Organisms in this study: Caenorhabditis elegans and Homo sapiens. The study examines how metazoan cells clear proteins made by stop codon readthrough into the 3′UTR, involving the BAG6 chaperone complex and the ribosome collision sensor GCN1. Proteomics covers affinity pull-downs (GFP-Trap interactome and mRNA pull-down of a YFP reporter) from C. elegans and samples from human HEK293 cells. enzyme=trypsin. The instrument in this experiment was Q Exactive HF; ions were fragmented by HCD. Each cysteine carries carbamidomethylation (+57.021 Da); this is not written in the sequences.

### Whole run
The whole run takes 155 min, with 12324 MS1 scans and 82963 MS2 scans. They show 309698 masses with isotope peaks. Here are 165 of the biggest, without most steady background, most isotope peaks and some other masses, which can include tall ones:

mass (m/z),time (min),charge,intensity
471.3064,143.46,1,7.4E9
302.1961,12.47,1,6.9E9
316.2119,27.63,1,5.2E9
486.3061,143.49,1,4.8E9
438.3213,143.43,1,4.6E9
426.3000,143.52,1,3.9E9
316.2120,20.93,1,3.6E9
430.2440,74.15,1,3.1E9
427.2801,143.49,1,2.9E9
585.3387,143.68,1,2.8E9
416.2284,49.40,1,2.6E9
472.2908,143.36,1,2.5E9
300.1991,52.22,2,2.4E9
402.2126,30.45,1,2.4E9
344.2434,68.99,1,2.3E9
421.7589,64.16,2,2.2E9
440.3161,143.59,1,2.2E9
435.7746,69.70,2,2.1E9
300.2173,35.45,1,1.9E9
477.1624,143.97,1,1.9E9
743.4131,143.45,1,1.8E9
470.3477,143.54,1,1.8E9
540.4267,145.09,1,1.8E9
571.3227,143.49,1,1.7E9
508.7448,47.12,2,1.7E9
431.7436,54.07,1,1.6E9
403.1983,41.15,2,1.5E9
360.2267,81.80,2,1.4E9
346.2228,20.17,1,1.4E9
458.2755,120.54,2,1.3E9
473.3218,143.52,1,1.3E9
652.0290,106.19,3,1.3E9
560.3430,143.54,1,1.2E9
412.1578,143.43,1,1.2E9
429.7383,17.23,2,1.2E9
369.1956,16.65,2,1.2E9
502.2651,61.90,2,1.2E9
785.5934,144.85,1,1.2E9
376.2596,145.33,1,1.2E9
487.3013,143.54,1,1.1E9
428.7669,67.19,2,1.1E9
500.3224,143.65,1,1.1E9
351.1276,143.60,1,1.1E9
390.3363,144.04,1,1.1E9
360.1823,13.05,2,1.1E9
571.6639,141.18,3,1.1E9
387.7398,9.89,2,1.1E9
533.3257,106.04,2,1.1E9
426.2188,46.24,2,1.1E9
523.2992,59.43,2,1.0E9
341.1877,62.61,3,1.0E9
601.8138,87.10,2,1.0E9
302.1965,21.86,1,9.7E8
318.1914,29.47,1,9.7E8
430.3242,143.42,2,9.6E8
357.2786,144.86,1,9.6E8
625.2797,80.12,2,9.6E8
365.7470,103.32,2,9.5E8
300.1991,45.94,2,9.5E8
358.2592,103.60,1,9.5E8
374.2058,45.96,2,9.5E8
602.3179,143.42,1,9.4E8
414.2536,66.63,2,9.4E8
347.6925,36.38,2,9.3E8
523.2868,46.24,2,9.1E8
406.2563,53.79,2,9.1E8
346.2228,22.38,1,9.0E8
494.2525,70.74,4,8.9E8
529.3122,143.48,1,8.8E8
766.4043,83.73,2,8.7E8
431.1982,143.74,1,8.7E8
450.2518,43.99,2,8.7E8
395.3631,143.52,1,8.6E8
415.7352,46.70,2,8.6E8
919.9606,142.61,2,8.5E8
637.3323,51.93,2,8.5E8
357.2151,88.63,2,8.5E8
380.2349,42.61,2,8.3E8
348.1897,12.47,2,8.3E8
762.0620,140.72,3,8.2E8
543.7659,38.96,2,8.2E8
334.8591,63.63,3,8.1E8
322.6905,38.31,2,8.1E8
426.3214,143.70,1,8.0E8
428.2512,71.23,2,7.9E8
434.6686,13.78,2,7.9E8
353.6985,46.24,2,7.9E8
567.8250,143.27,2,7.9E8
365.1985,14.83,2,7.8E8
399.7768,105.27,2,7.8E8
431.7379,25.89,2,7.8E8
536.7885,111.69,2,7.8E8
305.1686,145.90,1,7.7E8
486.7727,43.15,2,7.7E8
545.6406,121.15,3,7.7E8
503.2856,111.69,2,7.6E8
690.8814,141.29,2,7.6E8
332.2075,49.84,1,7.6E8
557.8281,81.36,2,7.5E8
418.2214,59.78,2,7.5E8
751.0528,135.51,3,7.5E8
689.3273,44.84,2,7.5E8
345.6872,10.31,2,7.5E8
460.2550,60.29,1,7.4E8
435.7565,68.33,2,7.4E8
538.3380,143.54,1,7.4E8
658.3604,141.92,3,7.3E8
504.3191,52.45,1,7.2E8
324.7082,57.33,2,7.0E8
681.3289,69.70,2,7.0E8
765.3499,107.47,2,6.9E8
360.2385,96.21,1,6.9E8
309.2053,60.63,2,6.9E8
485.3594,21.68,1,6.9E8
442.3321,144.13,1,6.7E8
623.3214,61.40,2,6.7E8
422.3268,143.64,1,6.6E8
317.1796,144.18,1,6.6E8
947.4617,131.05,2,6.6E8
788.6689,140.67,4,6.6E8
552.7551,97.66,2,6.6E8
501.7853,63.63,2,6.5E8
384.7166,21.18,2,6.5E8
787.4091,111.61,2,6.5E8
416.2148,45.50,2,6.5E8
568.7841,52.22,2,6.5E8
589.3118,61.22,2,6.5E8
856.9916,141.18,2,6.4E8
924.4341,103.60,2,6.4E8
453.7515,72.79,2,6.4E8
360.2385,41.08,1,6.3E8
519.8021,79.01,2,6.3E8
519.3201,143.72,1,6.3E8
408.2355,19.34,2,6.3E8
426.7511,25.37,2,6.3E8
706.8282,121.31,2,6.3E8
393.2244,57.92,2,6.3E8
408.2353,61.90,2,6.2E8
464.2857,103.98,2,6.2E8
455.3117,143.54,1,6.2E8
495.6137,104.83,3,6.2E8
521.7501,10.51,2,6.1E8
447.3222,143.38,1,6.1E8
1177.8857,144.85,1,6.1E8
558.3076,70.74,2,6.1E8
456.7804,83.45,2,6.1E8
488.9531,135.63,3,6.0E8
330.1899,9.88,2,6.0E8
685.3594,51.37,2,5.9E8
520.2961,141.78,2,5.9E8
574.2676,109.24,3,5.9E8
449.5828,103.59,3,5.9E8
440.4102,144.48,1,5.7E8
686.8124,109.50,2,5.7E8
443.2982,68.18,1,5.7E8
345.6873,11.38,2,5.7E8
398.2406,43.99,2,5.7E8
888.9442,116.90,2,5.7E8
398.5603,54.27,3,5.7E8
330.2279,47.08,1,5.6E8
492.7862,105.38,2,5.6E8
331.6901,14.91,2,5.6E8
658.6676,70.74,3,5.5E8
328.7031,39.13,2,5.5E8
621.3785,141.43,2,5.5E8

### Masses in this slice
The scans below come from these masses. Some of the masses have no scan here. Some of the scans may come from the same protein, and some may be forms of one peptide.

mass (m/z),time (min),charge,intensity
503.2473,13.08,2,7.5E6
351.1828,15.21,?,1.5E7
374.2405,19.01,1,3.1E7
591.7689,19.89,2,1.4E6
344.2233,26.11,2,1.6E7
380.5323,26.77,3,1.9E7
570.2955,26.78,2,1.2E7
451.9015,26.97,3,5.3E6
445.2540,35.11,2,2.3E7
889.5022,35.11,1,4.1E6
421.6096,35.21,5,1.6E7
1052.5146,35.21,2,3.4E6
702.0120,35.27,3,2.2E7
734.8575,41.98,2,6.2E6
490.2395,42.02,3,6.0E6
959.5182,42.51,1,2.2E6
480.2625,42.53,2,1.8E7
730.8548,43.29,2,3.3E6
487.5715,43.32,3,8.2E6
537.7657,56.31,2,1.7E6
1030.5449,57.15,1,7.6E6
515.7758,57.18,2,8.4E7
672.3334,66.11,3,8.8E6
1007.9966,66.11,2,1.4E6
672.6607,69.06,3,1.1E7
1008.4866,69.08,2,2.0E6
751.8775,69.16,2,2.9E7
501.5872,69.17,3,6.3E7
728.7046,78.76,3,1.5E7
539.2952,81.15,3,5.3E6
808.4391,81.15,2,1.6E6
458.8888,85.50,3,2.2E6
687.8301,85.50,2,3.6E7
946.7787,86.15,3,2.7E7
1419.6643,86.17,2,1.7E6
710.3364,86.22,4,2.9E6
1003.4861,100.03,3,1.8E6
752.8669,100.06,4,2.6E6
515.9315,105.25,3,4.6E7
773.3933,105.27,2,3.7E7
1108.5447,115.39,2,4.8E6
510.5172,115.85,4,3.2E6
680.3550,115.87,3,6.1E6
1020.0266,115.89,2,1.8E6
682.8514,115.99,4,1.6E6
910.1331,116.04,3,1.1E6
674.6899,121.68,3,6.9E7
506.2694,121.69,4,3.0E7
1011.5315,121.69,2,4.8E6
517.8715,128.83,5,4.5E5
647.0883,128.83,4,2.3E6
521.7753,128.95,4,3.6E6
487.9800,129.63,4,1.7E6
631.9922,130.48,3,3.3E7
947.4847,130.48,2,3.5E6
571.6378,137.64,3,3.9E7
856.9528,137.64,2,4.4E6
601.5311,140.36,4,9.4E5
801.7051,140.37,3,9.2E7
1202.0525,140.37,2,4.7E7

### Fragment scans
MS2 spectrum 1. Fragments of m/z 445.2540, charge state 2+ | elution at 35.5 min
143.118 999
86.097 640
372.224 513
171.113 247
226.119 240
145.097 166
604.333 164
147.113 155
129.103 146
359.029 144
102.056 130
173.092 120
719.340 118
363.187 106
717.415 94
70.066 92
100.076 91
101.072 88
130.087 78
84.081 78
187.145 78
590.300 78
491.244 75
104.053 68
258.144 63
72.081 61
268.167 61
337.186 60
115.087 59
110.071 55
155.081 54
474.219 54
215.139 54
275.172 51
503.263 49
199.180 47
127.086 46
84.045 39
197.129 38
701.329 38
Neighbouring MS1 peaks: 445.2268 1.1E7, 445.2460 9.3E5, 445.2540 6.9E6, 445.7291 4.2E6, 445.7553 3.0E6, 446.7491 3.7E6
Peak annotations: 84.045 (imm. E-H2O) | 84.081 (imm. K-NH3) | 86.097 (imm. L/I) | 101.072 (imm. Q) | 102.056 (imm. E) | 129.103 (y1-H2O) | 130.087 (y1-NH3) | 145.097 (a2) | 147.113 (y1) | 155.081 (b2-H2O) | 173.092 (b2) | 258.144 (y2-H2O) | 268.167 (b3-H2O) | 363.187 (y3) | 474.219 (y4-NH3) | 491.244 (y4) | 604.333 (y5) | 717.415 (y6)
Proposed sequence: ATLLQSEK 99%

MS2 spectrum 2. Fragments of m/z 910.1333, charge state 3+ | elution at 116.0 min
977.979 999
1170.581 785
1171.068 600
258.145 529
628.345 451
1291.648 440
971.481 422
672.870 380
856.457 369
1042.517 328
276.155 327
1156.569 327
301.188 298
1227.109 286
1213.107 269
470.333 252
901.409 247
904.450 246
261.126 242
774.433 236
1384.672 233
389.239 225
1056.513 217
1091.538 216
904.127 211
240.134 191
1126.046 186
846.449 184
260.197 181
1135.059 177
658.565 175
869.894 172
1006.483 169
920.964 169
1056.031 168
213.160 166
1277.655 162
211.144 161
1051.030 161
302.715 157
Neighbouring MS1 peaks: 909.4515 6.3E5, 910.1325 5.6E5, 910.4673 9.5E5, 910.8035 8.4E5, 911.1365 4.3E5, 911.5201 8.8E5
Peak annotations: 213.160 (int LV) | 258.145 (y2-H2O) | 276.155 (y2) | 389.239 (y3) | 628.345 (b6) | 672.870 (y13²⁺) | 774.433 (y8) | 856.457 (b8) | 904.127 (p-H2O³⁺) | 904.450 (p-NH3³⁺) | 971.481 (b9) | 977.979 (b18²⁺) | 1006.483 (b19²⁺) | 1042.517 (b10) | 1051.030 (y20²⁺) | 1056.031 (b20²⁺) | 1091.538 (b21²⁺) | 1126.046 (b22-H2O²⁺) | 1135.059 (b22²⁺) | 1170.581 (b11) | 1227.109 (b24²⁺) | 1291.648 (b25²⁺) | 1384.672 (b13)
Proposed sequence: SRLVGDLDDAQVDVERAN[+0.9840]GVASALEK 90%

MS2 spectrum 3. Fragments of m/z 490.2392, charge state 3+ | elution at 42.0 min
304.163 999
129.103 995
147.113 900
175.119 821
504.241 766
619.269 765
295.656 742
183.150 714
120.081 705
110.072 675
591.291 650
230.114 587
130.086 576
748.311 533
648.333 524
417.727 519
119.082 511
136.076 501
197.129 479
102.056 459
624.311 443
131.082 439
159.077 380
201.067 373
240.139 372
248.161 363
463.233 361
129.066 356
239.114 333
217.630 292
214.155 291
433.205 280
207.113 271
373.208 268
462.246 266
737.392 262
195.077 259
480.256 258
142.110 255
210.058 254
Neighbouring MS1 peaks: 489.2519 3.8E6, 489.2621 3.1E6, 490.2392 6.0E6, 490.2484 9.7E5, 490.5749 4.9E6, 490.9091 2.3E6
Peak annotations: 102.056 (imm. E) | 110.072 (imm. H) | 175.119 (y1) | 214.155 (a2) | 295.656 (b5-H2O²⁺) | 304.163 (y2) | 433.205 (y3) | 462.246 (b4-H2O) | 463.233 (b4-NH3) | 480.256 (b4) | 504.241 (y4) | 591.291 (b5-NH3) | 619.269 (y5) | 748.311 (y6)
Proposed sequence: QLTHQLEDAEER 99%

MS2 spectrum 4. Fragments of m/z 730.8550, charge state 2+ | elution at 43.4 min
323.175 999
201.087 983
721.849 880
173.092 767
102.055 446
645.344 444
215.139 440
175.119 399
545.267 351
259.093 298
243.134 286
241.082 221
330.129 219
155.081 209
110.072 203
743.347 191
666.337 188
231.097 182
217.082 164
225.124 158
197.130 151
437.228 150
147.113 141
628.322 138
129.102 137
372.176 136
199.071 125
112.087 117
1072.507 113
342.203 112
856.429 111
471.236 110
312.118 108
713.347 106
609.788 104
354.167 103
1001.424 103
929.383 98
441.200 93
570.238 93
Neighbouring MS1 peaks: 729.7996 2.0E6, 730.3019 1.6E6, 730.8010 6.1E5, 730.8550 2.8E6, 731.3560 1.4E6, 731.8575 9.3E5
Peak annotations: 102.055 (a1) | 112.087 (imm. R-NH3) | 175.119 (y1) | 199.071 (int ES-H2O) | 215.139 (a2) | 217.082 (int ES) | 225.124 (b2-H2O) | 243.134 (b2) | 354.167 (b3-H2O) | 372.176 (b3) | 437.228 (y7²⁺) | 441.200 (b4-H2O) | 545.267 (y9²⁺) | 570.238 (b5-H2O) | 609.788 (y10²⁺) | 628.322 (y5-NH3) | 645.344 (y5) | 666.337 (y11²⁺) | 721.849 (p-H2O²⁺) | 743.347 (y6-NH3) | 856.429 (y7-NH3) | 1072.507 (y9-NH3)
Proposed sequence: ELESELDGEQRR 99%

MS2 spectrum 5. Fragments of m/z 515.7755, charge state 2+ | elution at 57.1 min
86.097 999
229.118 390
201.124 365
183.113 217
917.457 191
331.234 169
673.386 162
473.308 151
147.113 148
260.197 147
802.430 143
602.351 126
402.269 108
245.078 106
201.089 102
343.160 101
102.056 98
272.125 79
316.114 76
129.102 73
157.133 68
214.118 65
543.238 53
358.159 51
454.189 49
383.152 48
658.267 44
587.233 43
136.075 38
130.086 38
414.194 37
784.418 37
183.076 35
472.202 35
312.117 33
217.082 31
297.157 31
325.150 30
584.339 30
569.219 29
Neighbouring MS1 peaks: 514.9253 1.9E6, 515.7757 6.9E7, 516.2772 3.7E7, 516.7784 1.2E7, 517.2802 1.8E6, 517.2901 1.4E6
Peak annotations: 86.097 (imm. L/I) | 102.056 (imm. E) | 129.102 (y1-H2O) | 130.086 (y1-NH3) | 147.113 (y1) | 183.076 (int EA-H2O) | 201.089 (int EA) | 201.124 (a2) | 214.118 (int AAA) | 217.082 (int DE-CO) | 229.118 (b2) | 245.078 (int DE) | 260.197 (y2) | 272.125 (int AEA) | 316.114 (int DEA) | 331.234 (y3) | 343.160 (int AEAA) | 358.159 (b3) | 402.269 (y4) | 473.308 (y5) | 584.339 (y6-H2O) | 602.351 (y6) | 673.386 (y7) | 784.418 (y8-H2O) | 802.430 (y8) | 917.457 (y9)
Proposed sequence: LDEAEAAALK 99%

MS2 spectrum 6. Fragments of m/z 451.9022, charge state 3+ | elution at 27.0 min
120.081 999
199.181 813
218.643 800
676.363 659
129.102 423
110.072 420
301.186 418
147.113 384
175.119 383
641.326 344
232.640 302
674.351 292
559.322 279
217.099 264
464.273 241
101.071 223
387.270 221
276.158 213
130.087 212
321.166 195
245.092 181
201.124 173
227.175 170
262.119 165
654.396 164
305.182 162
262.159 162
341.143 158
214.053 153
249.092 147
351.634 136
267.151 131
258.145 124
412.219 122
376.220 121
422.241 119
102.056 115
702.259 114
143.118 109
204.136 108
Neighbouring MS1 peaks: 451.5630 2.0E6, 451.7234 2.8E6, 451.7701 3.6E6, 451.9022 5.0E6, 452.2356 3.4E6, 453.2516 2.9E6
Peak annotations: 102.056 (imm. E) | 110.072 (imm. H) | 175.119 (y1) | 232.640 (b4²⁺) | 267.151 (b5-H2O²⁺) | 276.158 (b5²⁺) | 387.270 (y3) | 464.273 (b4) | 559.322 (y5) | 674.351 (y6)
Proposed sequence: GRLHSEN[+0.9840]GDLVR 99%

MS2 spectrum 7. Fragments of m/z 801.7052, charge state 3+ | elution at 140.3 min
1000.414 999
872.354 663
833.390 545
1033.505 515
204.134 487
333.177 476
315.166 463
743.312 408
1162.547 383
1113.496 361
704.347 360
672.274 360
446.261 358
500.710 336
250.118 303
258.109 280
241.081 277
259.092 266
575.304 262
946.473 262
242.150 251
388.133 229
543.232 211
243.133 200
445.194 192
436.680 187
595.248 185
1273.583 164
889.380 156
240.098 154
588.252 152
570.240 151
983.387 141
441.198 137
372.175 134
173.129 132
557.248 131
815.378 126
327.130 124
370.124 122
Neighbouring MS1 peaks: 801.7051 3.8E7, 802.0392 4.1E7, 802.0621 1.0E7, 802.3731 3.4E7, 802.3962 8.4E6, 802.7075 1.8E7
Peak annotations: 204.134 (y2) | 240.098 (int EQ-H2O) | 241.081 (int EE-H2O) | 242.150 (int QL) | 243.133 (int LE) | 250.118 (a2) | 258.109 (int EQ) | 259.092 (int EE) | 315.166 (y3-H2O) | 333.177 (y3) | 370.124 (int EEE-H2O) | 372.175 (int LEE) | 388.133 (int EEE) | 436.680 (b7²⁺) | 446.261 (y4) | 500.710 (b8²⁺) | 543.232 (b4) | 557.248 (b9²⁺) | 575.304 (y5) | 672.274 (b5) | 704.347 (y6) | 743.312 (b6) | 815.378 (y7-H2O) | 833.390 (y7) | 872.354 (b7) | 946.473 (y8) | 983.387 (b8-NH3) | 1000.414 (b8) | 1033.505 (y9) | 1113.496 (b9) | 1162.547 (y10) | 1273.583 (y11-NH3)
Proposed sequence: NYQHEAEQLQESLEEEIEGK 99%

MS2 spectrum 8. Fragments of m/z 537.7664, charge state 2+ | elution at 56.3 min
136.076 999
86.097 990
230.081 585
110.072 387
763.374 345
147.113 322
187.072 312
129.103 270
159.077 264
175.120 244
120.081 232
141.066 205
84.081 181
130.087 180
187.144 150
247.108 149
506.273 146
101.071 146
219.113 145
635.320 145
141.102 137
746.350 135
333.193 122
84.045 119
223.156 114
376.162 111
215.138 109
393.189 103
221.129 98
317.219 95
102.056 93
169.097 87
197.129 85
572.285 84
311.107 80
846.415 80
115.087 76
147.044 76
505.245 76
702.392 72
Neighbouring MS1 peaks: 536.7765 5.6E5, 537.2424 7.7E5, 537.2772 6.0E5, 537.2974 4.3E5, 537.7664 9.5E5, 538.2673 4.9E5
Peak annotations: 84.045 (imm. Q-NH3) | 84.081 (imm. K-NH3) | 86.097 (imm. L/I) | 101.071 (imm. Q) | 129.103 (y1-H2O) | 130.087 (y1-NH3) | 147.113 (y1) | 159.077 (a2) | 187.072 (b2) | 333.193 (y2) | 572.285 (y4-NH3) | 702.392 (y5)
Proposed sequence: AN[+0.9840]ADIQQWK 99%

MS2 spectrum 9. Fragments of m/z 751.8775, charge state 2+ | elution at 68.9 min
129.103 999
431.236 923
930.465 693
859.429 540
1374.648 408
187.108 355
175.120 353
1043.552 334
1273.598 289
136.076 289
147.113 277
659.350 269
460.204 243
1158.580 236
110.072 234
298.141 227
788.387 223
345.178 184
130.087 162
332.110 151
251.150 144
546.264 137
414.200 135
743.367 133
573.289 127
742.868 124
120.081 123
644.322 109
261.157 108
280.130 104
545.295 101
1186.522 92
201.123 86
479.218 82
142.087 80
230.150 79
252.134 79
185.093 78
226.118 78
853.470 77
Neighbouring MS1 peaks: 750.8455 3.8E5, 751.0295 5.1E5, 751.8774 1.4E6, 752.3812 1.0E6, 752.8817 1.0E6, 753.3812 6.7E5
Peak annotations: 175.120 (y1) | 230.150 (b2) | 332.110 (int TDD) | 345.178 (b3) | 431.236 (y4) | 460.204 (b4) | 545.295 (a5) | 546.264 (y5) | 573.289 (b5) | 644.322 (b6) | 659.350 (y6) | 742.868 (p-H2O²⁺) | 743.367 (p-NH3²⁺) | 788.387 (y7) | 859.429 (y8) | 930.465 (y9) | 1043.552 (y10) | 1158.580 (y11) | 1273.598 (y12) | 1374.648 (y13)
Proposed sequence: KTDDLAAELDGAQR 99%

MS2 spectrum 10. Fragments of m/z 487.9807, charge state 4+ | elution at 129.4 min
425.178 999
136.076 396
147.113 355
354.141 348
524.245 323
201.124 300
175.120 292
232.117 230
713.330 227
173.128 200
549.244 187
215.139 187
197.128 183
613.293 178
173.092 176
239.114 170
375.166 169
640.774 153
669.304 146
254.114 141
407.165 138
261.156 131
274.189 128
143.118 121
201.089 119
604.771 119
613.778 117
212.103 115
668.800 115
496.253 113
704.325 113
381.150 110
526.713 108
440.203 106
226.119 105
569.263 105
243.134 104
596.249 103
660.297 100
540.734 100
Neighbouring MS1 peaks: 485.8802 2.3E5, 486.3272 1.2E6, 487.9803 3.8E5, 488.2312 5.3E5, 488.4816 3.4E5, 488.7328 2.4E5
Peak annotations: 147.113 (y1) | 173.092 (int AE-CO) | 197.128 (int LT-H2O) | 201.089 (int AE) | 215.139 (int LT) | 239.114 (b2) | 243.134 (int EL) | 261.156 (y2) | 354.141 (b3) | 407.165 (b4-H2O) | 425.178 (b4) | 440.203 (y7-NH3²⁺) | 496.253 (a5) | 524.245 (b5) | 604.771 (y10-NH3²⁺) | 613.293 (y10²⁺) | 668.800 (y11-H2O²⁺) | 669.304 (y11-NH3²⁺) | 704.325 (y12-H2O²⁺) | 713.330 (y12²⁺)
Proposed sequence: HTDAVAELTDQLDQLNK with a calcium ion in place of two protons (+37.947 Da) (unlocalised) 40%

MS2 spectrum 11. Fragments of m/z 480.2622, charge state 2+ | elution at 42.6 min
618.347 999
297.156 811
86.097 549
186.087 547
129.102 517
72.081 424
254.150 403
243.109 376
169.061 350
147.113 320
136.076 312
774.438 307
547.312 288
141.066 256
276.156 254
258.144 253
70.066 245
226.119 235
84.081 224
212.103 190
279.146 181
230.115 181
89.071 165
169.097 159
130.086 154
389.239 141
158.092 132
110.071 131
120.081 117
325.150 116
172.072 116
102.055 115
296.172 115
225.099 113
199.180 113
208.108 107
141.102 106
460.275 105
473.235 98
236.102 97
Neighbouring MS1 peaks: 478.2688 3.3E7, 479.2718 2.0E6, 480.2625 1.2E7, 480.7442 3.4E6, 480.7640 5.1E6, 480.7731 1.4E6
Relative to scan 2, the neutral mass is about 1768.87 Da lighter. The peaks in common include scan 2's y2, y3 and y8.
Peak annotations: 72.081 (imm. V) | 84.081 (imm. K-NH3) | 86.097 (imm. L/I) | 102.055 (imm. E) | 129.102 (y1-H2O) | 130.086 (y1-NH3) | 147.113 (y1) | 158.092 (a2) | 169.061 (b2-NH3) | 172.072 (int NG) | 186.087 (b2) | 212.103 (int ASA-H2O) | 225.099 (b3-H2O) | 230.115 (int ASA) | 243.109 (b3) | 258.144 (y2-H2O) | 276.156 (y2) | 325.150 (b4-NH3) | 389.239 (y3) | 460.275 (y4) | 547.312 (y5) | 618.347 (y6) | 774.438 (y8)
Proposed sequence: ANGVASALEK 99%

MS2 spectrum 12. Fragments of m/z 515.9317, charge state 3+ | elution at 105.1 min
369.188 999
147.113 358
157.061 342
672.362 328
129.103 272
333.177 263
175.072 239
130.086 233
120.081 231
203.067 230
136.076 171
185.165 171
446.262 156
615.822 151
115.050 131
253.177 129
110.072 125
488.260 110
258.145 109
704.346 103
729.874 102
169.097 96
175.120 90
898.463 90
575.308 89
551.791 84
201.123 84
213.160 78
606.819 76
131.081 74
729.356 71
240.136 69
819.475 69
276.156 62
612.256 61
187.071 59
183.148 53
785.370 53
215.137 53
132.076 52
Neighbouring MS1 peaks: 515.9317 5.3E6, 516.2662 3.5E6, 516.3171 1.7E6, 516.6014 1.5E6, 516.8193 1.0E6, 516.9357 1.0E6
Peak annotations: 129.103 (y1-H2O) | 130.086 (y1-NH3) | 147.113 (y1) | 175.072 (a2) | 187.071 (int GE) | 203.067 (b2) | 258.145 (y2-H2O) | 276.156 (y2) | 333.177 (y3) | 446.262 (y4) | 551.791 (y9²⁺) | 575.308 (y5) | 606.819 (y10-H2O²⁺) | 615.822 (y10²⁺) | 672.362 (y11²⁺) | 704.346 (y6) | 729.356 (b6) | 729.874 (y12²⁺)
Proposed sequence: SDLQRELEELGEK 99%

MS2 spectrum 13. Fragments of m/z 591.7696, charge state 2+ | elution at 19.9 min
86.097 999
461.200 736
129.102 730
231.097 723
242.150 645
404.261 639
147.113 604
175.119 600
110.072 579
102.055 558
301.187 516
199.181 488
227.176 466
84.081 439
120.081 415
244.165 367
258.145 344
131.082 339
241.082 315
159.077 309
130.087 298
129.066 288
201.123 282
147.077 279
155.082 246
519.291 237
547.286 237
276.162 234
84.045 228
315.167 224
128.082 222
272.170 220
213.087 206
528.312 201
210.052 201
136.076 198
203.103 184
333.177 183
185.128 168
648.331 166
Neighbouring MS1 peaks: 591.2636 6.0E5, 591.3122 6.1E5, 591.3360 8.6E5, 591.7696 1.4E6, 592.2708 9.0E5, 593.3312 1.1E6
Peak annotations: 84.045 (imm. E-H2O) | 84.081 (imm. K-NH3) | 102.055 (a1) | 120.081 (imm. F) | 129.102 (y1-H2O) | 130.087 (y1-NH3) | 147.113 (y1) | 231.097 (a2) | 241.082 (b2-H2O) | 404.261 (y3) | 519.291 (y4) | 648.331 (y5)
Proposed sequence: EEEFEN[+0.9840]TRK 95%

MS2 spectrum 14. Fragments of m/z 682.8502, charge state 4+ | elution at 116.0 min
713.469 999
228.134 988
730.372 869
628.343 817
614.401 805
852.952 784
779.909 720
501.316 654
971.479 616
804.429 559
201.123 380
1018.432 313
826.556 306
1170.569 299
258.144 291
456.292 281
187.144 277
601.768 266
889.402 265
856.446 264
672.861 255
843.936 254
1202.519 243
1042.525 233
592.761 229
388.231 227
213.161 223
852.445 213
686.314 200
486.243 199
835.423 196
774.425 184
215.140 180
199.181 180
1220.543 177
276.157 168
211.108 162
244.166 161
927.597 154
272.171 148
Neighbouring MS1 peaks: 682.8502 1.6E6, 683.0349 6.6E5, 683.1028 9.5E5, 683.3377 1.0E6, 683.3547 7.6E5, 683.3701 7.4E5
The same neutral mass as scan 2, in a different charge state and at about the same time. The peaks in common include that scan's b6, b8, b9, b10, b11, y2, y8 and y13²⁺.
Peak annotations: 228.134 (int GVA) | 258.144 (y2-H2O) | 276.157 (y2) | 456.292 (b4) | 486.243 (b9²⁺) | 628.343 (b6) | 672.861 (y13²⁺) | 730.372 (y14²⁺) | 774.425 (y8) | 779.909 (y15²⁺) | 835.423 (y16-NH3²⁺) | 843.936 (y16²⁺) | 856.446 (b8) | 971.479 (b9) | 1042.525 (b10) | 1170.569 (b11)
Proposed sequence: SRLVGDLDDAQVDVERAN[+0.9840]GVASALEK 85%

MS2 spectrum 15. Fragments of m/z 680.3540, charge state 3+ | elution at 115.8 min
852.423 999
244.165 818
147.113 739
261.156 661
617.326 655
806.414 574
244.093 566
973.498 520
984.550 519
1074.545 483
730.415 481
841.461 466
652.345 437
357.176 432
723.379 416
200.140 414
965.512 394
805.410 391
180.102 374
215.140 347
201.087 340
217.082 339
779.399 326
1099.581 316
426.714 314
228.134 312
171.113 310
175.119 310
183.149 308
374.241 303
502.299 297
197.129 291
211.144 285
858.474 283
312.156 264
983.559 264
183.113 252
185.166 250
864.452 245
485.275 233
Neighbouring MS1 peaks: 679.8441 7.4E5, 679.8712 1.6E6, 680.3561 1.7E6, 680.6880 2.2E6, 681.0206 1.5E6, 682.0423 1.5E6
Peak annotations: 147.113 (y1) | 171.113 (int AV) | 197.129 (int LT-H2O) | 200.140 (int LN-CO) | 201.087 (int AE) | 215.140 (int LT) | 217.082 (int TD) | 228.134 (int LN) | 244.093 (int DQ) | 261.156 (y2) | 357.176 (int DQL) | 374.241 (y3) | 426.714 (b8²⁺) | 485.275 (y4-NH3) | 502.299 (y4) | 617.326 (y5) | 652.345 (b6) | 723.379 (b7) | 730.415 (y6) | 852.423 (b8) | 858.474 (y7) | 965.512 (b9) | 973.498 (y8) | 1074.545 (y9)
Proposed sequence: KHTDAVAELTDQLDQLNK 99%

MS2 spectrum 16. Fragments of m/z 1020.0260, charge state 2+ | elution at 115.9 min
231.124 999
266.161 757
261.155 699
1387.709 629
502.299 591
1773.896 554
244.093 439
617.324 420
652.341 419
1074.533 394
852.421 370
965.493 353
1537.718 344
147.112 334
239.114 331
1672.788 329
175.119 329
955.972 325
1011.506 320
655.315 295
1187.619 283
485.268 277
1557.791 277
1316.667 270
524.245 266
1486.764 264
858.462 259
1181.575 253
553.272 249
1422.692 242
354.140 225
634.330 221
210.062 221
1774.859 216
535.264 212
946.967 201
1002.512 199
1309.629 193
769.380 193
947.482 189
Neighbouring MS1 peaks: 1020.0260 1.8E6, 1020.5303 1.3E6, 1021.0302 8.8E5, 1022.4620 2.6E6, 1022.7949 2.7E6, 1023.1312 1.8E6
Same neutral mass as scan 15, at another charge and at about the same time. Recurring here: scan 15's b8, b9, y1, y2, y4, y5, y7 and y9.
Peak annotations: 147.112 (y1) | 239.114 (int HT) | 244.093 (int DQ) | 261.155 (y2) | 266.161 (b2) | 354.140 (int HTD) | 485.268 (y4-NH3) | 502.299 (y4) | 535.264 (b5-H2O) | 553.272 (b5) | 617.324 (y5) | 634.330 (b6-H2O) | 652.341 (b6) | 655.315 (b12²⁺) | 769.380 (b14²⁺) | 852.421 (b8) | 858.462 (y7) | 946.967 (b17²⁺) | 947.482 (b9-H2O) | 955.972 (y17²⁺) | 965.493 (b9) | 1011.506 (p-NH3²⁺) | 1074.533 (y9) | 1181.575 (b11) | 1187.619 (y10) | 1309.629 (b12) | 1316.667 (y11) | 1387.709 (y12) | 1486.764 (y13) | 1557.791 (y14) | 1773.896 (y16)
Proposed sequence: KHTDAVAELTDQLDQLNK 99%

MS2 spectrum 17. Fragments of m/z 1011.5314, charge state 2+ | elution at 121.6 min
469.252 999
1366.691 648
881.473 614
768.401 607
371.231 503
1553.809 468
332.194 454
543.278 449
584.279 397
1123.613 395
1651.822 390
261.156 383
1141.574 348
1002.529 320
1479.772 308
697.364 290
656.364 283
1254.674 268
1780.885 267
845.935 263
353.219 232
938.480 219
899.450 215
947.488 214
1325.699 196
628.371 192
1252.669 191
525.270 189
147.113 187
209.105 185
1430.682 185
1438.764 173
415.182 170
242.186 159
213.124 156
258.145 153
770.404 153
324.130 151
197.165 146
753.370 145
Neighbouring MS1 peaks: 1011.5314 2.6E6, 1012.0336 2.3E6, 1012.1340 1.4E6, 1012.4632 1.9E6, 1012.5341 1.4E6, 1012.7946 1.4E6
Peak annotations: 147.113 (y1) | 209.105 (int HA) | 242.186 (b2) | 261.156 (y2) | 324.130 (int DHA) | 332.194 (y3) | 353.219 (b3-H2O) | 371.231 (b3) | 415.182 (int LEGD) | 469.252 (y4) | 525.270 (b5-H2O) | 543.278 (b5) | 584.279 (y5) | 628.371 (a6) | 656.364 (b6) | 697.364 (y6) | 753.370 (b7-NH3) | 768.401 (y7) | 770.404 (b7) | 845.935 (b15²⁺) | 899.450 (b8) | 938.480 (b17²⁺) | 947.488 (y17²⁺) | 1002.529 (p-H2O²⁺) | 1123.613 (y10) | 1141.574 (b10) | 1252.669 (y11) | 1254.674 (b11) | 1325.699 (b12) | 1366.691 (y12) | 1438.764 (b13) | 1479.772 (y13) | 1553.809 (b14) | 1651.822 (y15) | 1780.885 (y16)
Proposed sequence: KLEGDINELEIALDHANK 99%

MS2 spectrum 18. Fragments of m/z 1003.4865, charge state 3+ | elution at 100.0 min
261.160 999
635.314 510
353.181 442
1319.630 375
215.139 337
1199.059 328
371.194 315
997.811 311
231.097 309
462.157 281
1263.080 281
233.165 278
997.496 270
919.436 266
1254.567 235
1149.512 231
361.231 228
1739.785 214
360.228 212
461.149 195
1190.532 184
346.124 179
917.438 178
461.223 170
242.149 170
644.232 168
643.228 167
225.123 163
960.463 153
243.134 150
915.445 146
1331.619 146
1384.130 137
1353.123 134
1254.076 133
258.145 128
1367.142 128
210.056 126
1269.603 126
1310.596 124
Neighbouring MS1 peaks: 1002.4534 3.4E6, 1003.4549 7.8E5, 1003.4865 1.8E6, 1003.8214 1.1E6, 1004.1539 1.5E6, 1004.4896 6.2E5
Peak annotations: 215.139 (a2) | 225.123 (b2-H2O) | 242.149 (int LQ) | 243.134 (b2) | 258.145 (y2-H2O) | 353.181 (b3-H2O) | 371.194 (b3) | 635.314 (y10²⁺) | 960.463 (y24³⁺) | 997.496 (p-H2O³⁺) | 997.811 (p-NH3³⁺) | 1149.512 (y19²⁺) | 1190.532 (y20-NH3²⁺) | 1199.059 (y20²⁺) | 1254.076 (y21-H2O²⁺) | 1254.567 (y21-NH3²⁺) | 1263.080 (y21²⁺) | 1269.603 (y10) | 1319.630 (y22²⁺) | 1331.619 (b22²⁺) | 1367.142 (b23²⁺) | 1739.785 (b15)
Proposed sequence: ELQLQVEEEQRNGADTREQFFNAEK 90%

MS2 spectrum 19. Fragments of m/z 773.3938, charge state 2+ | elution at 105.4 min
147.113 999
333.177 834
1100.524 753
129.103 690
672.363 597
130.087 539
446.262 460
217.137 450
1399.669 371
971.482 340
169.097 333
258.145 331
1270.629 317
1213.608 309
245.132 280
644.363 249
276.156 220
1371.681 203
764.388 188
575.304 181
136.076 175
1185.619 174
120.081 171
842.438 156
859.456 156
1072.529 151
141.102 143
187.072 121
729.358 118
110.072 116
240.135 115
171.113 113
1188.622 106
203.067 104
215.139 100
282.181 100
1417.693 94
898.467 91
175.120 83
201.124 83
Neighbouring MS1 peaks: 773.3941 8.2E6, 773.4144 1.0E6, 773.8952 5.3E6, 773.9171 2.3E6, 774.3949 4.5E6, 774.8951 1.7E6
Same neutral mass as scan 12, at another charge and at about the same time. The peaks in common include that scan's b2, b6, y1, y2, y3, y4, y5 and y11²⁺.
Peak annotations: 129.103 (y1-H2O) | 130.087 (y1-NH3) | 147.113 (y1) | 171.113 (int LG) | 187.072 (int GE) | 203.067 (b2) | 258.145 (y2-H2O) | 276.156 (y2) | 333.177 (y3) | 446.262 (y4) | 575.304 (y5) | 672.363 (y11²⁺) | 729.358 (b6) | 764.388 (p-H2O²⁺) | 842.438 (b7) | 971.482 (b8) | 1072.529 (a9) | 1100.524 (b9) | 1185.619 (a10) | 1213.608 (b10) | 1270.629 (b11) | 1371.681 (a12) | 1399.669 (b12)
Proposed sequence: SDLQRELEELGEK 99%

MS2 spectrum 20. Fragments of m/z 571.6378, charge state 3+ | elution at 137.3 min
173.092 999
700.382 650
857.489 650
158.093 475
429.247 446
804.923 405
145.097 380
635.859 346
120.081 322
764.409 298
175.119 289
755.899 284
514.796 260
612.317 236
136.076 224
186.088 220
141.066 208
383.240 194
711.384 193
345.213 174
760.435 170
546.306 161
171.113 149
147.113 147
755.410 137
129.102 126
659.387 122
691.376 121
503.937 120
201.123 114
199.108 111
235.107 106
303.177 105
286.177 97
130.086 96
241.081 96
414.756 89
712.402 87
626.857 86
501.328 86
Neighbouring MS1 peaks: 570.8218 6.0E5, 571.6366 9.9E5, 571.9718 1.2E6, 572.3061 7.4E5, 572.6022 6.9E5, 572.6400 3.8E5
Peak annotations: 158.093 (a2) | 175.119 (y1) | 186.088 (b2) | 414.756 (y7²⁺) | 501.328 (y4) | 514.796 (y9²⁺) | 626.857 (y11-H2O²⁺) | 635.859 (y11²⁺) | 691.376 (y12-H2O²⁺) | 700.382 (y12²⁺) | 755.410 (y13-H2O²⁺) | 755.899 (y13-NH3²⁺) | 764.409 (y13²⁺)
Proposed sequence: NAQEELAEVVEGLRR 99%

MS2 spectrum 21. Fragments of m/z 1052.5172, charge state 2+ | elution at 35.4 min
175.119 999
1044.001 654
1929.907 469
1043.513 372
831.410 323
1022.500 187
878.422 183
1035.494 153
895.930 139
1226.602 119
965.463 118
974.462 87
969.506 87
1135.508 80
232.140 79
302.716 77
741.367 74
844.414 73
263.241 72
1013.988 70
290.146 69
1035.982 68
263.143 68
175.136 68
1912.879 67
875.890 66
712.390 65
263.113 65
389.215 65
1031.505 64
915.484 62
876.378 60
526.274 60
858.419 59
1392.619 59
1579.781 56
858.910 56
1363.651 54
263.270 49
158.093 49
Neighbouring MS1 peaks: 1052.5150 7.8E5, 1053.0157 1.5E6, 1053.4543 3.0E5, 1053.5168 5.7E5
Peak annotations: 158.093 (y1-NH3) | 175.119 (y1) | 290.146 (y2) | 389.215 (y3) | 526.274 (y4) | 741.367 (y6) | 831.410 (y13²⁺) | 858.419 (b14²⁺) | 878.422 (y7) | 895.930 (y14²⁺) | 965.463 (b16²⁺) | 969.506 (b8) | 1043.513 (p-H2O²⁺) | 1044.001 (p-NH3²⁺) | 1226.602 (b10) | 1363.651 (b11) | 1392.619 (y11) | 1912.879 (b16-NH3) | 1929.907 (b16)
Proposed sequence: LAEELRQEQEHSQHVDR 99%

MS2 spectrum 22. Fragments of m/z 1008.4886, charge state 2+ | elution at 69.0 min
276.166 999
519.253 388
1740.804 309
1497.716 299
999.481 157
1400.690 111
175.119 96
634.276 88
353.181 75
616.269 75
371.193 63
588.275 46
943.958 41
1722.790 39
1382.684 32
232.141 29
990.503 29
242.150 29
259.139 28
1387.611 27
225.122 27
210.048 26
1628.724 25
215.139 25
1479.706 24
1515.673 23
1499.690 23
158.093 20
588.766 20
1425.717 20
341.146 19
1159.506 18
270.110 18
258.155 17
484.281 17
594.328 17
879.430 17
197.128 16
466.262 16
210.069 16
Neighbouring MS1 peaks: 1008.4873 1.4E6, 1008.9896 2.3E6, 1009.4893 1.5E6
Peak annotations: 158.093 (y1-NH3) | 175.119 (y1) | 215.139 (a2) | 225.122 (b2-H2O) | 242.150 (int LQ) | 258.155 (y2-H2O) | 259.139 (y2-NH3) | 276.166 (y2) | 353.181 (b3-H2O) | 371.193 (b3) | 466.262 (b4-H2O) | 484.281 (b4) | 519.253 (y5) | 588.766 (y10²⁺) | 594.328 (b5-H2O) | 616.269 (y6-H2O) | 634.276 (y6) | 943.958 (y16²⁺) | 999.481 (p-H2O²⁺) | 1159.506 (y10-NH3) | 1382.684 (b11) | 1387.611 (y12-NH3) | 1479.706 (b12-H2O) | 1497.716 (b12) | 1515.673 (y13-NH3) | 1722.790 (b15-H2O) | 1740.804 (b15)
Proposed sequence: ELQLQVEEEQRN[+0.9840]GADTR 99%

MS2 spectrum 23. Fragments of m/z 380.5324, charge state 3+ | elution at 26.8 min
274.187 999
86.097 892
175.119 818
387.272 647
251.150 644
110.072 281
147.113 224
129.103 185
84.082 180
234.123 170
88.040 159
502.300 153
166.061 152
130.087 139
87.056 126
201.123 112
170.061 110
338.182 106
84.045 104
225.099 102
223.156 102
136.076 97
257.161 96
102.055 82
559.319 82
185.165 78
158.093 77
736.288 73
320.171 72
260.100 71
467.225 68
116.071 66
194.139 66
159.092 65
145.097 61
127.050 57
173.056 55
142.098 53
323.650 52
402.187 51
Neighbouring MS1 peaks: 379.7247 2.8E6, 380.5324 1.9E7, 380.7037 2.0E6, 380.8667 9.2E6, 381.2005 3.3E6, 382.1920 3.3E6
Against scan 6, the neutral mass is about 214.11 Da lighter. Shared peaks include that scan's y1, y3 and y5.
Peak annotations: 84.045 (imm. E-H2O) | 86.097 (imm. L/I) | 87.056 (imm. N) | 88.040 (imm. D) | 102.055 (imm. E) | 110.072 (imm. H) | 158.093 (y1-NH3) | 173.056 (int GD) | 175.119 (y1) | 194.139 (y3²⁺) | 223.156 (a2) | 225.099 (int HS) | 251.150 (b2) | 257.161 (y2-NH3) | 274.187 (y2) | 320.171 (b3-H2O) | 338.182 (b3) | 387.272 (y3) | 467.225 (b4) | 502.300 (y4) | 559.319 (y5) | 736.288 (b7-NH3)
Proposed sequence: LHSENGDLVR 99%

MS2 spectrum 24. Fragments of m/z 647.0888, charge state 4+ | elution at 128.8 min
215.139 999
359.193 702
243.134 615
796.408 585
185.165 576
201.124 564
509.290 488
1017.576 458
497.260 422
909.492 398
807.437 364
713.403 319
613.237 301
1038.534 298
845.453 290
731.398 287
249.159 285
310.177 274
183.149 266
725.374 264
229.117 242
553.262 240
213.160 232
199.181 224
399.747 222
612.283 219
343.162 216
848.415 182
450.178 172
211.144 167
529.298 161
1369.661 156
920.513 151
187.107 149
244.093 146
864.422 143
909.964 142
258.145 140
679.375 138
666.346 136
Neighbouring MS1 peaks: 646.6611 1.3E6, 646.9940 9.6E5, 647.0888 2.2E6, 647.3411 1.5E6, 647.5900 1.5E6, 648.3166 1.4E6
Peak annotations: 310.177 (y2) | 553.262 (y4) | 666.346 (y5) | 713.403 (b6) | 731.398 (b13²⁺) | 845.453 (b15²⁺) | 909.964 (b16²⁺)
Proposed sequence: RKLEGEIQAIHADLDETLNEYK 90%

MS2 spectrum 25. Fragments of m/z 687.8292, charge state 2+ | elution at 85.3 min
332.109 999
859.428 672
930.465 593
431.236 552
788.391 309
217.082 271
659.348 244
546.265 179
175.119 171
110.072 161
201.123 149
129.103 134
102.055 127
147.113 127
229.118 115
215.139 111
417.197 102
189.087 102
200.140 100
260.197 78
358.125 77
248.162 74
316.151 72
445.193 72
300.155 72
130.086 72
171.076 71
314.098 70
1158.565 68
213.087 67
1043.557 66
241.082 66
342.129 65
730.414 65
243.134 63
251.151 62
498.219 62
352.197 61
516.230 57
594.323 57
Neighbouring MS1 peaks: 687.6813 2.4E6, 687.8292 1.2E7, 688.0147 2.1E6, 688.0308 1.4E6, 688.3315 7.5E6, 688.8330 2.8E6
Against scan 9, this peptide measures about 128.10 Da lighter. Recurring here: scan 9's y1, y4, y5, y6, y7, y8, y9 and y10. Shifted by that mass: that scan's b3 to 217.082 (b2 here), b4 to 332.109 (b3 here), b5 to 445.193 (b4 here), b6 to 516.230 (b5 here).
Peak annotations: 102.055 (imm. E) | 175.119 (y1) | 189.087 (a2) | 201.123 (int DL-CO) | 215.139 (int EL-CO) | 217.082 (b2) | 229.118 (int DL) | 243.134 (int EL) | 300.155 (int DLA) | 314.098 (b3-H2O) | 332.109 (b3) | 417.197 (a4) | 431.236 (y4) | 445.193 (b4) | 498.219 (b5-H2O) | 516.230 (b5) | 546.265 (y5) | 659.348 (y6) | 788.391 (y7) | 859.428 (y8) | 930.465 (y9) | 1043.557 (y10)
Proposed sequence: TDDLAAELDGAQR 99%

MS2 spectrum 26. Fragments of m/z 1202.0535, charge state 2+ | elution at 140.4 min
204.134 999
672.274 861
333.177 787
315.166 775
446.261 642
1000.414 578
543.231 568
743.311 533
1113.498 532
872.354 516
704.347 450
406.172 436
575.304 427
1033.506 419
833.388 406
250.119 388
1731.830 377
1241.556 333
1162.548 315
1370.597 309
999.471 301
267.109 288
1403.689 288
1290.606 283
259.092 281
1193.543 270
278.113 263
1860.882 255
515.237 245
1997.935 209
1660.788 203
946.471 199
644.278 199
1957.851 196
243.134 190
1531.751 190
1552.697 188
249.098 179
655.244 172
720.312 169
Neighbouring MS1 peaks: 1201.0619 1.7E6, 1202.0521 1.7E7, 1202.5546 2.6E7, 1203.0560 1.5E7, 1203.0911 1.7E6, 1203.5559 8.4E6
Same neutral mass as scan 7, in a different charge state and at about the same time. Shared peaks include scan 7's y3, y4, y5, y6, y7, y8, y9 and y10.
Peak annotations: 204.134 (y2) | 243.134 (int LE) | 249.098 (int HE-H2O) | 250.119 (a2) | 259.092 (int EE) | 267.109 (int HE) | 278.113 (b2) | 315.166 (y3-H2O) | 333.177 (y3) | 406.172 (b3) | 446.261 (y4) | 515.237 (a4) | 543.231 (b4) | 575.304 (y5) | 644.278 (a5) | 655.244 (b5-NH3) | 672.274 (b5) | 704.347 (y6) | 720.312 (b12-H2O²⁺) | 743.311 (b6) | 833.388 (y7) | 872.354 (b7) | 946.471 (y8) | 999.471 (y17²⁺) | 1000.414 (b8) | 1033.506 (y9) | 1113.498 (b9) | 1162.548 (y10) | 1193.543 (p-NH3²⁺) | 1241.556 (b10) | 1290.606 (y11) | 1370.597 (b11) | 1403.689 (y12) | 1531.751 (y13) | 1552.697 (b13-H2O) | 1660.788 (y14) | 1731.830 (y15) | 1860.882 (y16) | 1957.851 (b16) | 1997.935 (y17)
Proposed sequence: NYQHEAEQLQESLEEEIEGK 99%

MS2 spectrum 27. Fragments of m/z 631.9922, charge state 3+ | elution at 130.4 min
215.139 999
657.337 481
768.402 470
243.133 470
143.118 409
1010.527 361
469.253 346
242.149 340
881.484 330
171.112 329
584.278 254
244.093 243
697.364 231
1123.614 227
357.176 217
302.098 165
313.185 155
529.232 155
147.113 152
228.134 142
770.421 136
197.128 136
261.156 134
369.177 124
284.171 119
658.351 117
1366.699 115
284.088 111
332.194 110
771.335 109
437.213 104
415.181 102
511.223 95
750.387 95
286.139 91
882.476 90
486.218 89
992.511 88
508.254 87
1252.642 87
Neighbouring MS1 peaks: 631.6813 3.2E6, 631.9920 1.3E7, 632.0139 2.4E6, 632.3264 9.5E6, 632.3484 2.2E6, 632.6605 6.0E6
Against scan 17, the neutral mass is about 128.09 Da lighter. The peaks in common include that scan's y3, y4, y5, y6, y7, y10, y11 and y12. Moved by the same mass: that scan's b3 to 243.133 (b2 here), b5 to 415.181 (b4 here).
Peak annotations: 147.113 (y1) | 215.139 (a2) | 228.134 (int IN) | 243.133 (b2) | 244.093 (int NE) | 261.156 (y2) | 284.088 (int EGD-H2O) | 286.139 (int GDI) | 302.098 (int EGD) | 332.194 (y3) | 357.176 (int INE) | 415.181 (b4) | 437.213 (int ALDH) | 469.253 (y4) | 486.218 (int NELE) | 584.278 (y5) | 697.364 (y6) | 750.387 (y7-H2O) | 768.402 (y7) | 881.484 (y8) | 992.511 (y9-H2O) | 1010.527 (y9) | 1123.614 (y10) | 1252.642 (y11) | 1366.699 (y12)
Proposed sequence: LEGDINELEIALDHANK 99%
Looks chimeric with: AVAAVANGDLQIIPEFHK (3+), giving 171.112 (b2) | 242.149 (b3) | 284.171 (y2) | 313.185 (b4) | 657.337 (y5) | 770.421 (y6)

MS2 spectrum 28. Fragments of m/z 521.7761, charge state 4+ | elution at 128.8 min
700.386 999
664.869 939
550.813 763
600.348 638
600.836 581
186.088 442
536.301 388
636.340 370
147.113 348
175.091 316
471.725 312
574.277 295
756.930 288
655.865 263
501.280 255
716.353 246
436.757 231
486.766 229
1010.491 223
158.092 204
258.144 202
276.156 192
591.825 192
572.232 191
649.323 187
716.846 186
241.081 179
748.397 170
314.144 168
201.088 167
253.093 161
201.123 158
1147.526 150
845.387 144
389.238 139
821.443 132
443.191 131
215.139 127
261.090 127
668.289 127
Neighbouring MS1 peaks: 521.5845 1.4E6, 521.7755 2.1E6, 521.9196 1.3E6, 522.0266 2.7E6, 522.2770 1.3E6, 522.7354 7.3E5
Against scan 20, this peptide measures about 371.18 Da heavier. Shared peaks include that scan's b2. Moved by the same mass, divided by the ion's charge: scan 20's y7²⁺ to 600.348 (y10²⁺ here), y9²⁺ to 700.386 (y12²⁺ here), y11²⁺ to 821.443 (y14²⁺ here).
Peak annotations: 147.113 (y1) | 158.092 (a2) | 186.088 (b2) | 201.088 (int AE) | 314.144 (b3) | 436.757 (y7²⁺) | 443.191 (b4) | 501.280 (y8²⁺) | 550.813 (y9²⁺) | 572.232 (b5) | 600.348 (y10²⁺) | 655.865 (y11-H2O²⁺) | 664.869 (y11²⁺) | 668.289 (b6-NH3) | 700.386 (y12²⁺) | 756.930 (y13²⁺) | 821.443 (y14²⁺)
Proposed sequence: NAQEELAEVVEGLRRENK 99%

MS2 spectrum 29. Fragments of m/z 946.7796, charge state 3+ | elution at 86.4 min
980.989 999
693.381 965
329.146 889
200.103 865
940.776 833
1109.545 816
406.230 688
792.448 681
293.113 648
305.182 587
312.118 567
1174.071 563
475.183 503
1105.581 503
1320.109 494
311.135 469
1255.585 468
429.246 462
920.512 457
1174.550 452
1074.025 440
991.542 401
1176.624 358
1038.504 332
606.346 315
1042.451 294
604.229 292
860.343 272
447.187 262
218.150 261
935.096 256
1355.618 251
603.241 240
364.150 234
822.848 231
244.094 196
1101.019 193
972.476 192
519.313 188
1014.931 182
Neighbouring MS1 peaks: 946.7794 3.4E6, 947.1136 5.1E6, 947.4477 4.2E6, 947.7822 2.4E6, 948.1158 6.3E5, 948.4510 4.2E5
Peak annotations: 200.103 (b2) | 218.150 (y2) | 244.094 (int DQ) | 293.113 (int EY) | 305.182 (y3) | 311.135 (b3-H2O) | 312.118 (b3-NH3) | 329.146 (b3) | 364.150 (int AEY) | 406.230 (y4) | 475.183 (b4-NH3) | 519.313 (y5) | 603.241 (b5-H2O) | 604.229 (b5-NH3) | 606.346 (y6) | 693.381 (y7) | 792.448 (y8) | 822.848 (b15-H2O²⁺) | 860.343 (b8-H2O) | 920.512 (y9) | 940.776 (p-H2O³⁺) | 972.476 (y19-NH3²⁺) | 980.989 (y19²⁺) | 991.542 (y10) | 1014.931 (b19-H2O²⁺) | 1038.504 (y20²⁺) | 1074.025 (y21²⁺) | 1101.019 (y22-NH3²⁺) | 1105.581 (y11) | 1109.545 (y22²⁺) | 1174.071 (y23²⁺) | 1176.624 (y12) | 1255.585 (y24²⁺) | 1320.109 (y25²⁺) | 1355.618 (y26²⁺)
Proposed sequence: QAEYEAADARDQANEANAQVSSLTSAK 99%

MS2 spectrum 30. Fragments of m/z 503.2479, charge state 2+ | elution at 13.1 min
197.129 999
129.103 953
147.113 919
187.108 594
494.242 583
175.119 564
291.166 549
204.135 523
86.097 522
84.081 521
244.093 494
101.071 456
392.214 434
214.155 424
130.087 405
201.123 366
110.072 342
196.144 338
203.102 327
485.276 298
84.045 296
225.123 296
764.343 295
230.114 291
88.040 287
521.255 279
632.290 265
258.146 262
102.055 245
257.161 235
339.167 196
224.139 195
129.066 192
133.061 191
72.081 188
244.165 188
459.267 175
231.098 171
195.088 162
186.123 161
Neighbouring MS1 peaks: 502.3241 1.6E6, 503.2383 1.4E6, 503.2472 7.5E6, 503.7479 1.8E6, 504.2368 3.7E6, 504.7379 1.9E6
Peak annotations: 84.045 (imm. E-H2O) | 84.081 (imm. K-NH3) | 86.097 (imm. L/I) | 88.040 (imm. D) | 101.071 (a1) | 102.055 (imm. E) | 129.103 (y1-H2O) | 130.087 (y1-NH3) | 147.113 (y1) | 186.123 (y2-H2O) | 187.108 (y2-NH3) | 203.102 (int ET-CO) | 204.135 (y2) | 214.155 (a2) | 224.139 (b2-H2O) | 225.123 (b2-NH3) | 231.098 (int ET) | 244.093 (int DQ) | 291.166 (y3) | 339.167 (b3-H2O) | 392.214 (y4) | 494.242 (p-H2O²⁺) | 521.255 (y5) | 632.290 (y6-NH3) | 764.343 (y7)
Proposed sequence: QLDQETSGK 99%

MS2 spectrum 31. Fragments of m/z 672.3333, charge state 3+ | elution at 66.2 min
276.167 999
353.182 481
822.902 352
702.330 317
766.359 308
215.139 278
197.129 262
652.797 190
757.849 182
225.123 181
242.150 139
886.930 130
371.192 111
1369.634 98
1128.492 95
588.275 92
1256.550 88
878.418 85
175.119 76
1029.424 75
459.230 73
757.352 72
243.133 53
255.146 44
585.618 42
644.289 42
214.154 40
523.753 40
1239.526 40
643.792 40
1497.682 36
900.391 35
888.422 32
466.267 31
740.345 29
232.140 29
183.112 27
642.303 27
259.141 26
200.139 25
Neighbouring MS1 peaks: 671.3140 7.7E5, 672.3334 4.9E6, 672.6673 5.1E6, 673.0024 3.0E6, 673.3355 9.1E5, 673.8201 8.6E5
Relative to scan 22, the neutral mass is about 0.98 Da lighter. Shared peaks include that scan's b3, y1 and y2. Moved by the same mass, divided by the ion's charge: scan 22's y10²⁺ to 588.275.
Peak annotations: 175.119 (y1) | 214.154 (int LQ-CO) | 215.139 (a2) | 225.123 (b2-H2O) | 242.150 (int LQ) | 243.133 (b2) | 259.141 (y2-NH3) | 276.167 (y2) | 353.182 (b3-H2O) | 371.192 (b3) | 459.230 (y8²⁺) | 466.267 (b4-H2O) | 523.753 (y9²⁺) | 588.275 (y10²⁺) | 643.792 (y11-H2O²⁺) | 644.289 (y11-H2O²⁺+i) | 652.797 (y11²⁺) | 702.330 (y12²⁺) | 757.352 (y13-H2O²⁺) | 757.849 (y13-NH3²⁺) | 766.359 (y13²⁺) | 822.902 (y14²⁺) | 878.418 (y15-NH3²⁺) | 886.930 (y15²⁺)
Proposed sequence: ELQLQVEEEQRNGADTR 99%

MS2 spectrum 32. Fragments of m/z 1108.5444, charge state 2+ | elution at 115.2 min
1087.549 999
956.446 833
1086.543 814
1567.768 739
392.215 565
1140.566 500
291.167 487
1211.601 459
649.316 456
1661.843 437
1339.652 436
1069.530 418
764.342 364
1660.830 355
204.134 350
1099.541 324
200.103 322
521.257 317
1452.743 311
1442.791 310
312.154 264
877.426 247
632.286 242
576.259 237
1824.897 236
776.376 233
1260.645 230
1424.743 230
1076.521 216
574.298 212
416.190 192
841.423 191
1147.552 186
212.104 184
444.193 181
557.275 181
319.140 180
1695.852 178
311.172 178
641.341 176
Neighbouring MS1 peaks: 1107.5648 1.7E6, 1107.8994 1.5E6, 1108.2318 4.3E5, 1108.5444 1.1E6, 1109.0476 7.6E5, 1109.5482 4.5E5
Compared with scan 30, this peptide measures about 1210.59 Da heavier. Shared peaks include that scan's y2, y3, y4, y5 and y7.
Peak annotations: 200.103 (b2) | 204.134 (y2) | 291.167 (y3) | 392.215 (y4) | 521.257 (y5) | 632.286 (y6-NH3) | 641.341 (b6) | 649.316 (y6) | 764.342 (y7) | 841.423 (b8) | 877.426 (y8) | 956.446 (b9) | 1069.530 (b10) | 1076.521 (y10) | 1099.541 (p-H2O²⁺) | 1140.566 (b11) | 1147.552 (y11) | 1211.601 (b12) | 1260.645 (y12) | 1339.652 (b13) | 1424.743 (a14) | 1452.743 (b14) | 1567.768 (b15)
Proposed sequence: AQAVRDAEDLAAQLDQETSGK 99%

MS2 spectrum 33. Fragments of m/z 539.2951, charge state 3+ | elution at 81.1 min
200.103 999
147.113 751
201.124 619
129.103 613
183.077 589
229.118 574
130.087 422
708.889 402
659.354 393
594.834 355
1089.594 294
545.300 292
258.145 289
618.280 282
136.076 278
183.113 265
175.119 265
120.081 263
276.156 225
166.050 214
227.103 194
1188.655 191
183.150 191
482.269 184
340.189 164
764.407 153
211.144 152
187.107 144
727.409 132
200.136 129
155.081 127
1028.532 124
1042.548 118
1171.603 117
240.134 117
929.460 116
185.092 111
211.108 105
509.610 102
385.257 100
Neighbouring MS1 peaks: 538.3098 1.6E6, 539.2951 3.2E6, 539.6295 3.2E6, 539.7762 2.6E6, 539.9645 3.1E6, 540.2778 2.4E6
Peak annotations: 129.103 (y1-H2O) | 130.087 (y1-NH3) | 147.113 (y1) | 183.077 (b2-NH3) | 187.107 (int VS) | 200.103 (b2) | 201.124 (int VE-CO) | 211.108 (int VE-H2O) | 229.118 (int VE) | 258.145 (y2-H2O) | 276.156 (y2) | 545.300 (y9²⁺) | 594.834 (y10²⁺) | 659.354 (y11²⁺) | 708.889 (y12²⁺) | 764.407 (y13-NH3²⁺) | 1089.594 (y9) | 1188.655 (y10)
Proposed sequence: AQVEVSQIRSEIEK 90%

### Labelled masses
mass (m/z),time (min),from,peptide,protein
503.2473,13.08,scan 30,QLDQETSGK,unc-54
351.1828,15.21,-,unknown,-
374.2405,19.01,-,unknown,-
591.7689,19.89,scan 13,EEEFEN[+0.9840]TRK,unc-54 (or a close relative)
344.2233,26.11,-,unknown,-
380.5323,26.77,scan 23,LHSENGDLVR,unc-54
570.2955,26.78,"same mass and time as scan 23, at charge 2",LHSENGDLVR,unc-54
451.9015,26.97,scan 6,GRLHSEN[+0.9840]GDLVR,unc-54
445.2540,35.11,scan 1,ATLLQSEK,unc-54
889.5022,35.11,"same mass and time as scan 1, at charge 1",ATLLQSEK,unc-54
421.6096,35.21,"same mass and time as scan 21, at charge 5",LAEELRQEQEHSQHVDR,unc-54
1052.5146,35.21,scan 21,LAEELRQEQEHSQHVDR,unc-54
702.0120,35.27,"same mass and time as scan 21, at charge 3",LAEELRQEQEHSQHVDR,unc-54
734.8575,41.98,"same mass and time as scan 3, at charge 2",QLTHQLEDAEER,unc-54
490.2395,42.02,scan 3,QLTHQLEDAEER,unc-54
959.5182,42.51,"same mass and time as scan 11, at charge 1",ANGVASALEK,unc-54
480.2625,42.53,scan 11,ANGVASALEK,unc-54
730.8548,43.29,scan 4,ELESELDGEQRR,unc-54
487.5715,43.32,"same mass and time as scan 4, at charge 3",ELESELDGEQRR,unc-54
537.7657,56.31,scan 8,AN[+0.9840]ADIQQWK,unc-54
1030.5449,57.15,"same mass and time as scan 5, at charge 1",LDEAEAAALK,unc-54
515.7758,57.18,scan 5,LDEAEAAALK,unc-54
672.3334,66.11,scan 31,ELQLQVEEEQRNGADTR,unc-54
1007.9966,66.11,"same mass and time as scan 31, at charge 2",ELQLQVEEEQRNGADTR,unc-54
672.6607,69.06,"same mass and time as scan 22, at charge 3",ELQLQVEEEQRN[+0.9840]GADTR,unc-54
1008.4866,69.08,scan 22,ELQLQVEEEQRN[+0.9840]GADTR,unc-54
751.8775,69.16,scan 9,KTDDLAAELDGAQR,unc-54
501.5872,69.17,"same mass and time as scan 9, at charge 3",KTDDLAAELDGAQR,unc-54
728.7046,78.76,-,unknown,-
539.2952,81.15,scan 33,AQVEVSQIRSEIEK,unc-54
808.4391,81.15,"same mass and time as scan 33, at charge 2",AQVEVSQIRSEIEK,unc-54
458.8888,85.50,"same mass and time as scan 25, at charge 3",TDDLAAELDGAQR,unc-54
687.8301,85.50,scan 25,TDDLAAELDGAQR,unc-54
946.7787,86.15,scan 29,QAEYEAADARDQANEANAQVSSLTSAK,unc-54
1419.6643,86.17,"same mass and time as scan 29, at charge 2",QAEYEAADARDQANEANAQVSSLTSAK,unc-54
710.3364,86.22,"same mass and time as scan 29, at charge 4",QAEYEAADARDQANEANAQVSSLTSAK,unc-54
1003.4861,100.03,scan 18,ELQLQVEEEQRNGADTREQFFNAEK,unc-54
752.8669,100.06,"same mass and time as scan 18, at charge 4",ELQLQVEEEQRNGADTREQFFNAEK,unc-54
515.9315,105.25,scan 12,SDLQRELEELGEK,unc-54
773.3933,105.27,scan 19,SDLQRELEELGEK,unc-54
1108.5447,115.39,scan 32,AQAVRDAEDLAAQLDQETSGK,unc-54
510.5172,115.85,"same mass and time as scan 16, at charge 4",KHTDAVAELTDQLDQLNK,unc-54
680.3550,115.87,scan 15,KHTDAVAELTDQLDQLNK,unc-54
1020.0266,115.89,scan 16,KHTDAVAELTDQLDQLNK,unc-54
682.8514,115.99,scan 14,SRLVGDLDDAQVDVERAN[+0.9840]GVASALEK,unc-54
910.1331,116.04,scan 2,SRLVGDLDDAQVDVERAN[+0.9840]GVASALEK,unc-54
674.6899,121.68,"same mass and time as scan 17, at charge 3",KLEGDINELEIALDHANK,unc-54
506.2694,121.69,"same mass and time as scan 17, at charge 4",KLEGDINELEIALDHANK,unc-54
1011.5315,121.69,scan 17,KLEGDINELEIALDHANK,unc-54
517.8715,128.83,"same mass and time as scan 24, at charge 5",RKLEGEIQAIHADLDETLNEYK,unc-54
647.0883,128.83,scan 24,RKLEGEIQAIHADLDETLNEYK,unc-54
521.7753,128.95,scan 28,NAQEELAEVVEGLRRENK,unc-54
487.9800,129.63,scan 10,"HTDAVAELTDQLDQLNK and a calcium ion in place of two protons (+37.947 Da), position not fixed by the fragments (only a guess)","unc-54, if the peptide is right"
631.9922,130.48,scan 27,LEGDINELEIALDHANK,unc-54
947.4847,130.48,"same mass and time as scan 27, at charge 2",LEGDINELEIALDHANK,unc-54
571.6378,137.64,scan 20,NAQEELAEVVEGLRR,unc-54
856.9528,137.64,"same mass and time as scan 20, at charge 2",NAQEELAEVVEGLRR,unc-54
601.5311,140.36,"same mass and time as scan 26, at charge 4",NYQHEAEQLQESLEEEIEGK,unc-54
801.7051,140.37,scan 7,NYQHEAEQLQESLEEEIEGK,unc-54
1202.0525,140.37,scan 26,NYQHEAEQLQESLEEEIEGK,unc-54

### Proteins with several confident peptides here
- Scans 1, 2, 3, 4, 5, 6, 7, 8, 9, 11, 12, 13, 14, 15, 16, 17, 18, 19, 20, 21, 22, 23, 24, 25, 26, 27, 28, 29, 30, 31, 32 and 33: 27 peptides of Myosin-4 (unc-54, P02566). These scans cover residues 1146-1158, 1204-1221, 1231-1251, 1287-1298, 1344-1363, 1373-1381, 1428-1453, 1468-1481, 1495-1512, 1570-1583, 1589-1597, 1626-1643, 1661-1685, 1687-1694, 1710-1758, 1774-1790, 1806-1815, 1830-1841 and 1907-1918 of its 1963 residues. 1 of the peptides could also come from a close relative. Scan 10 may belong here too.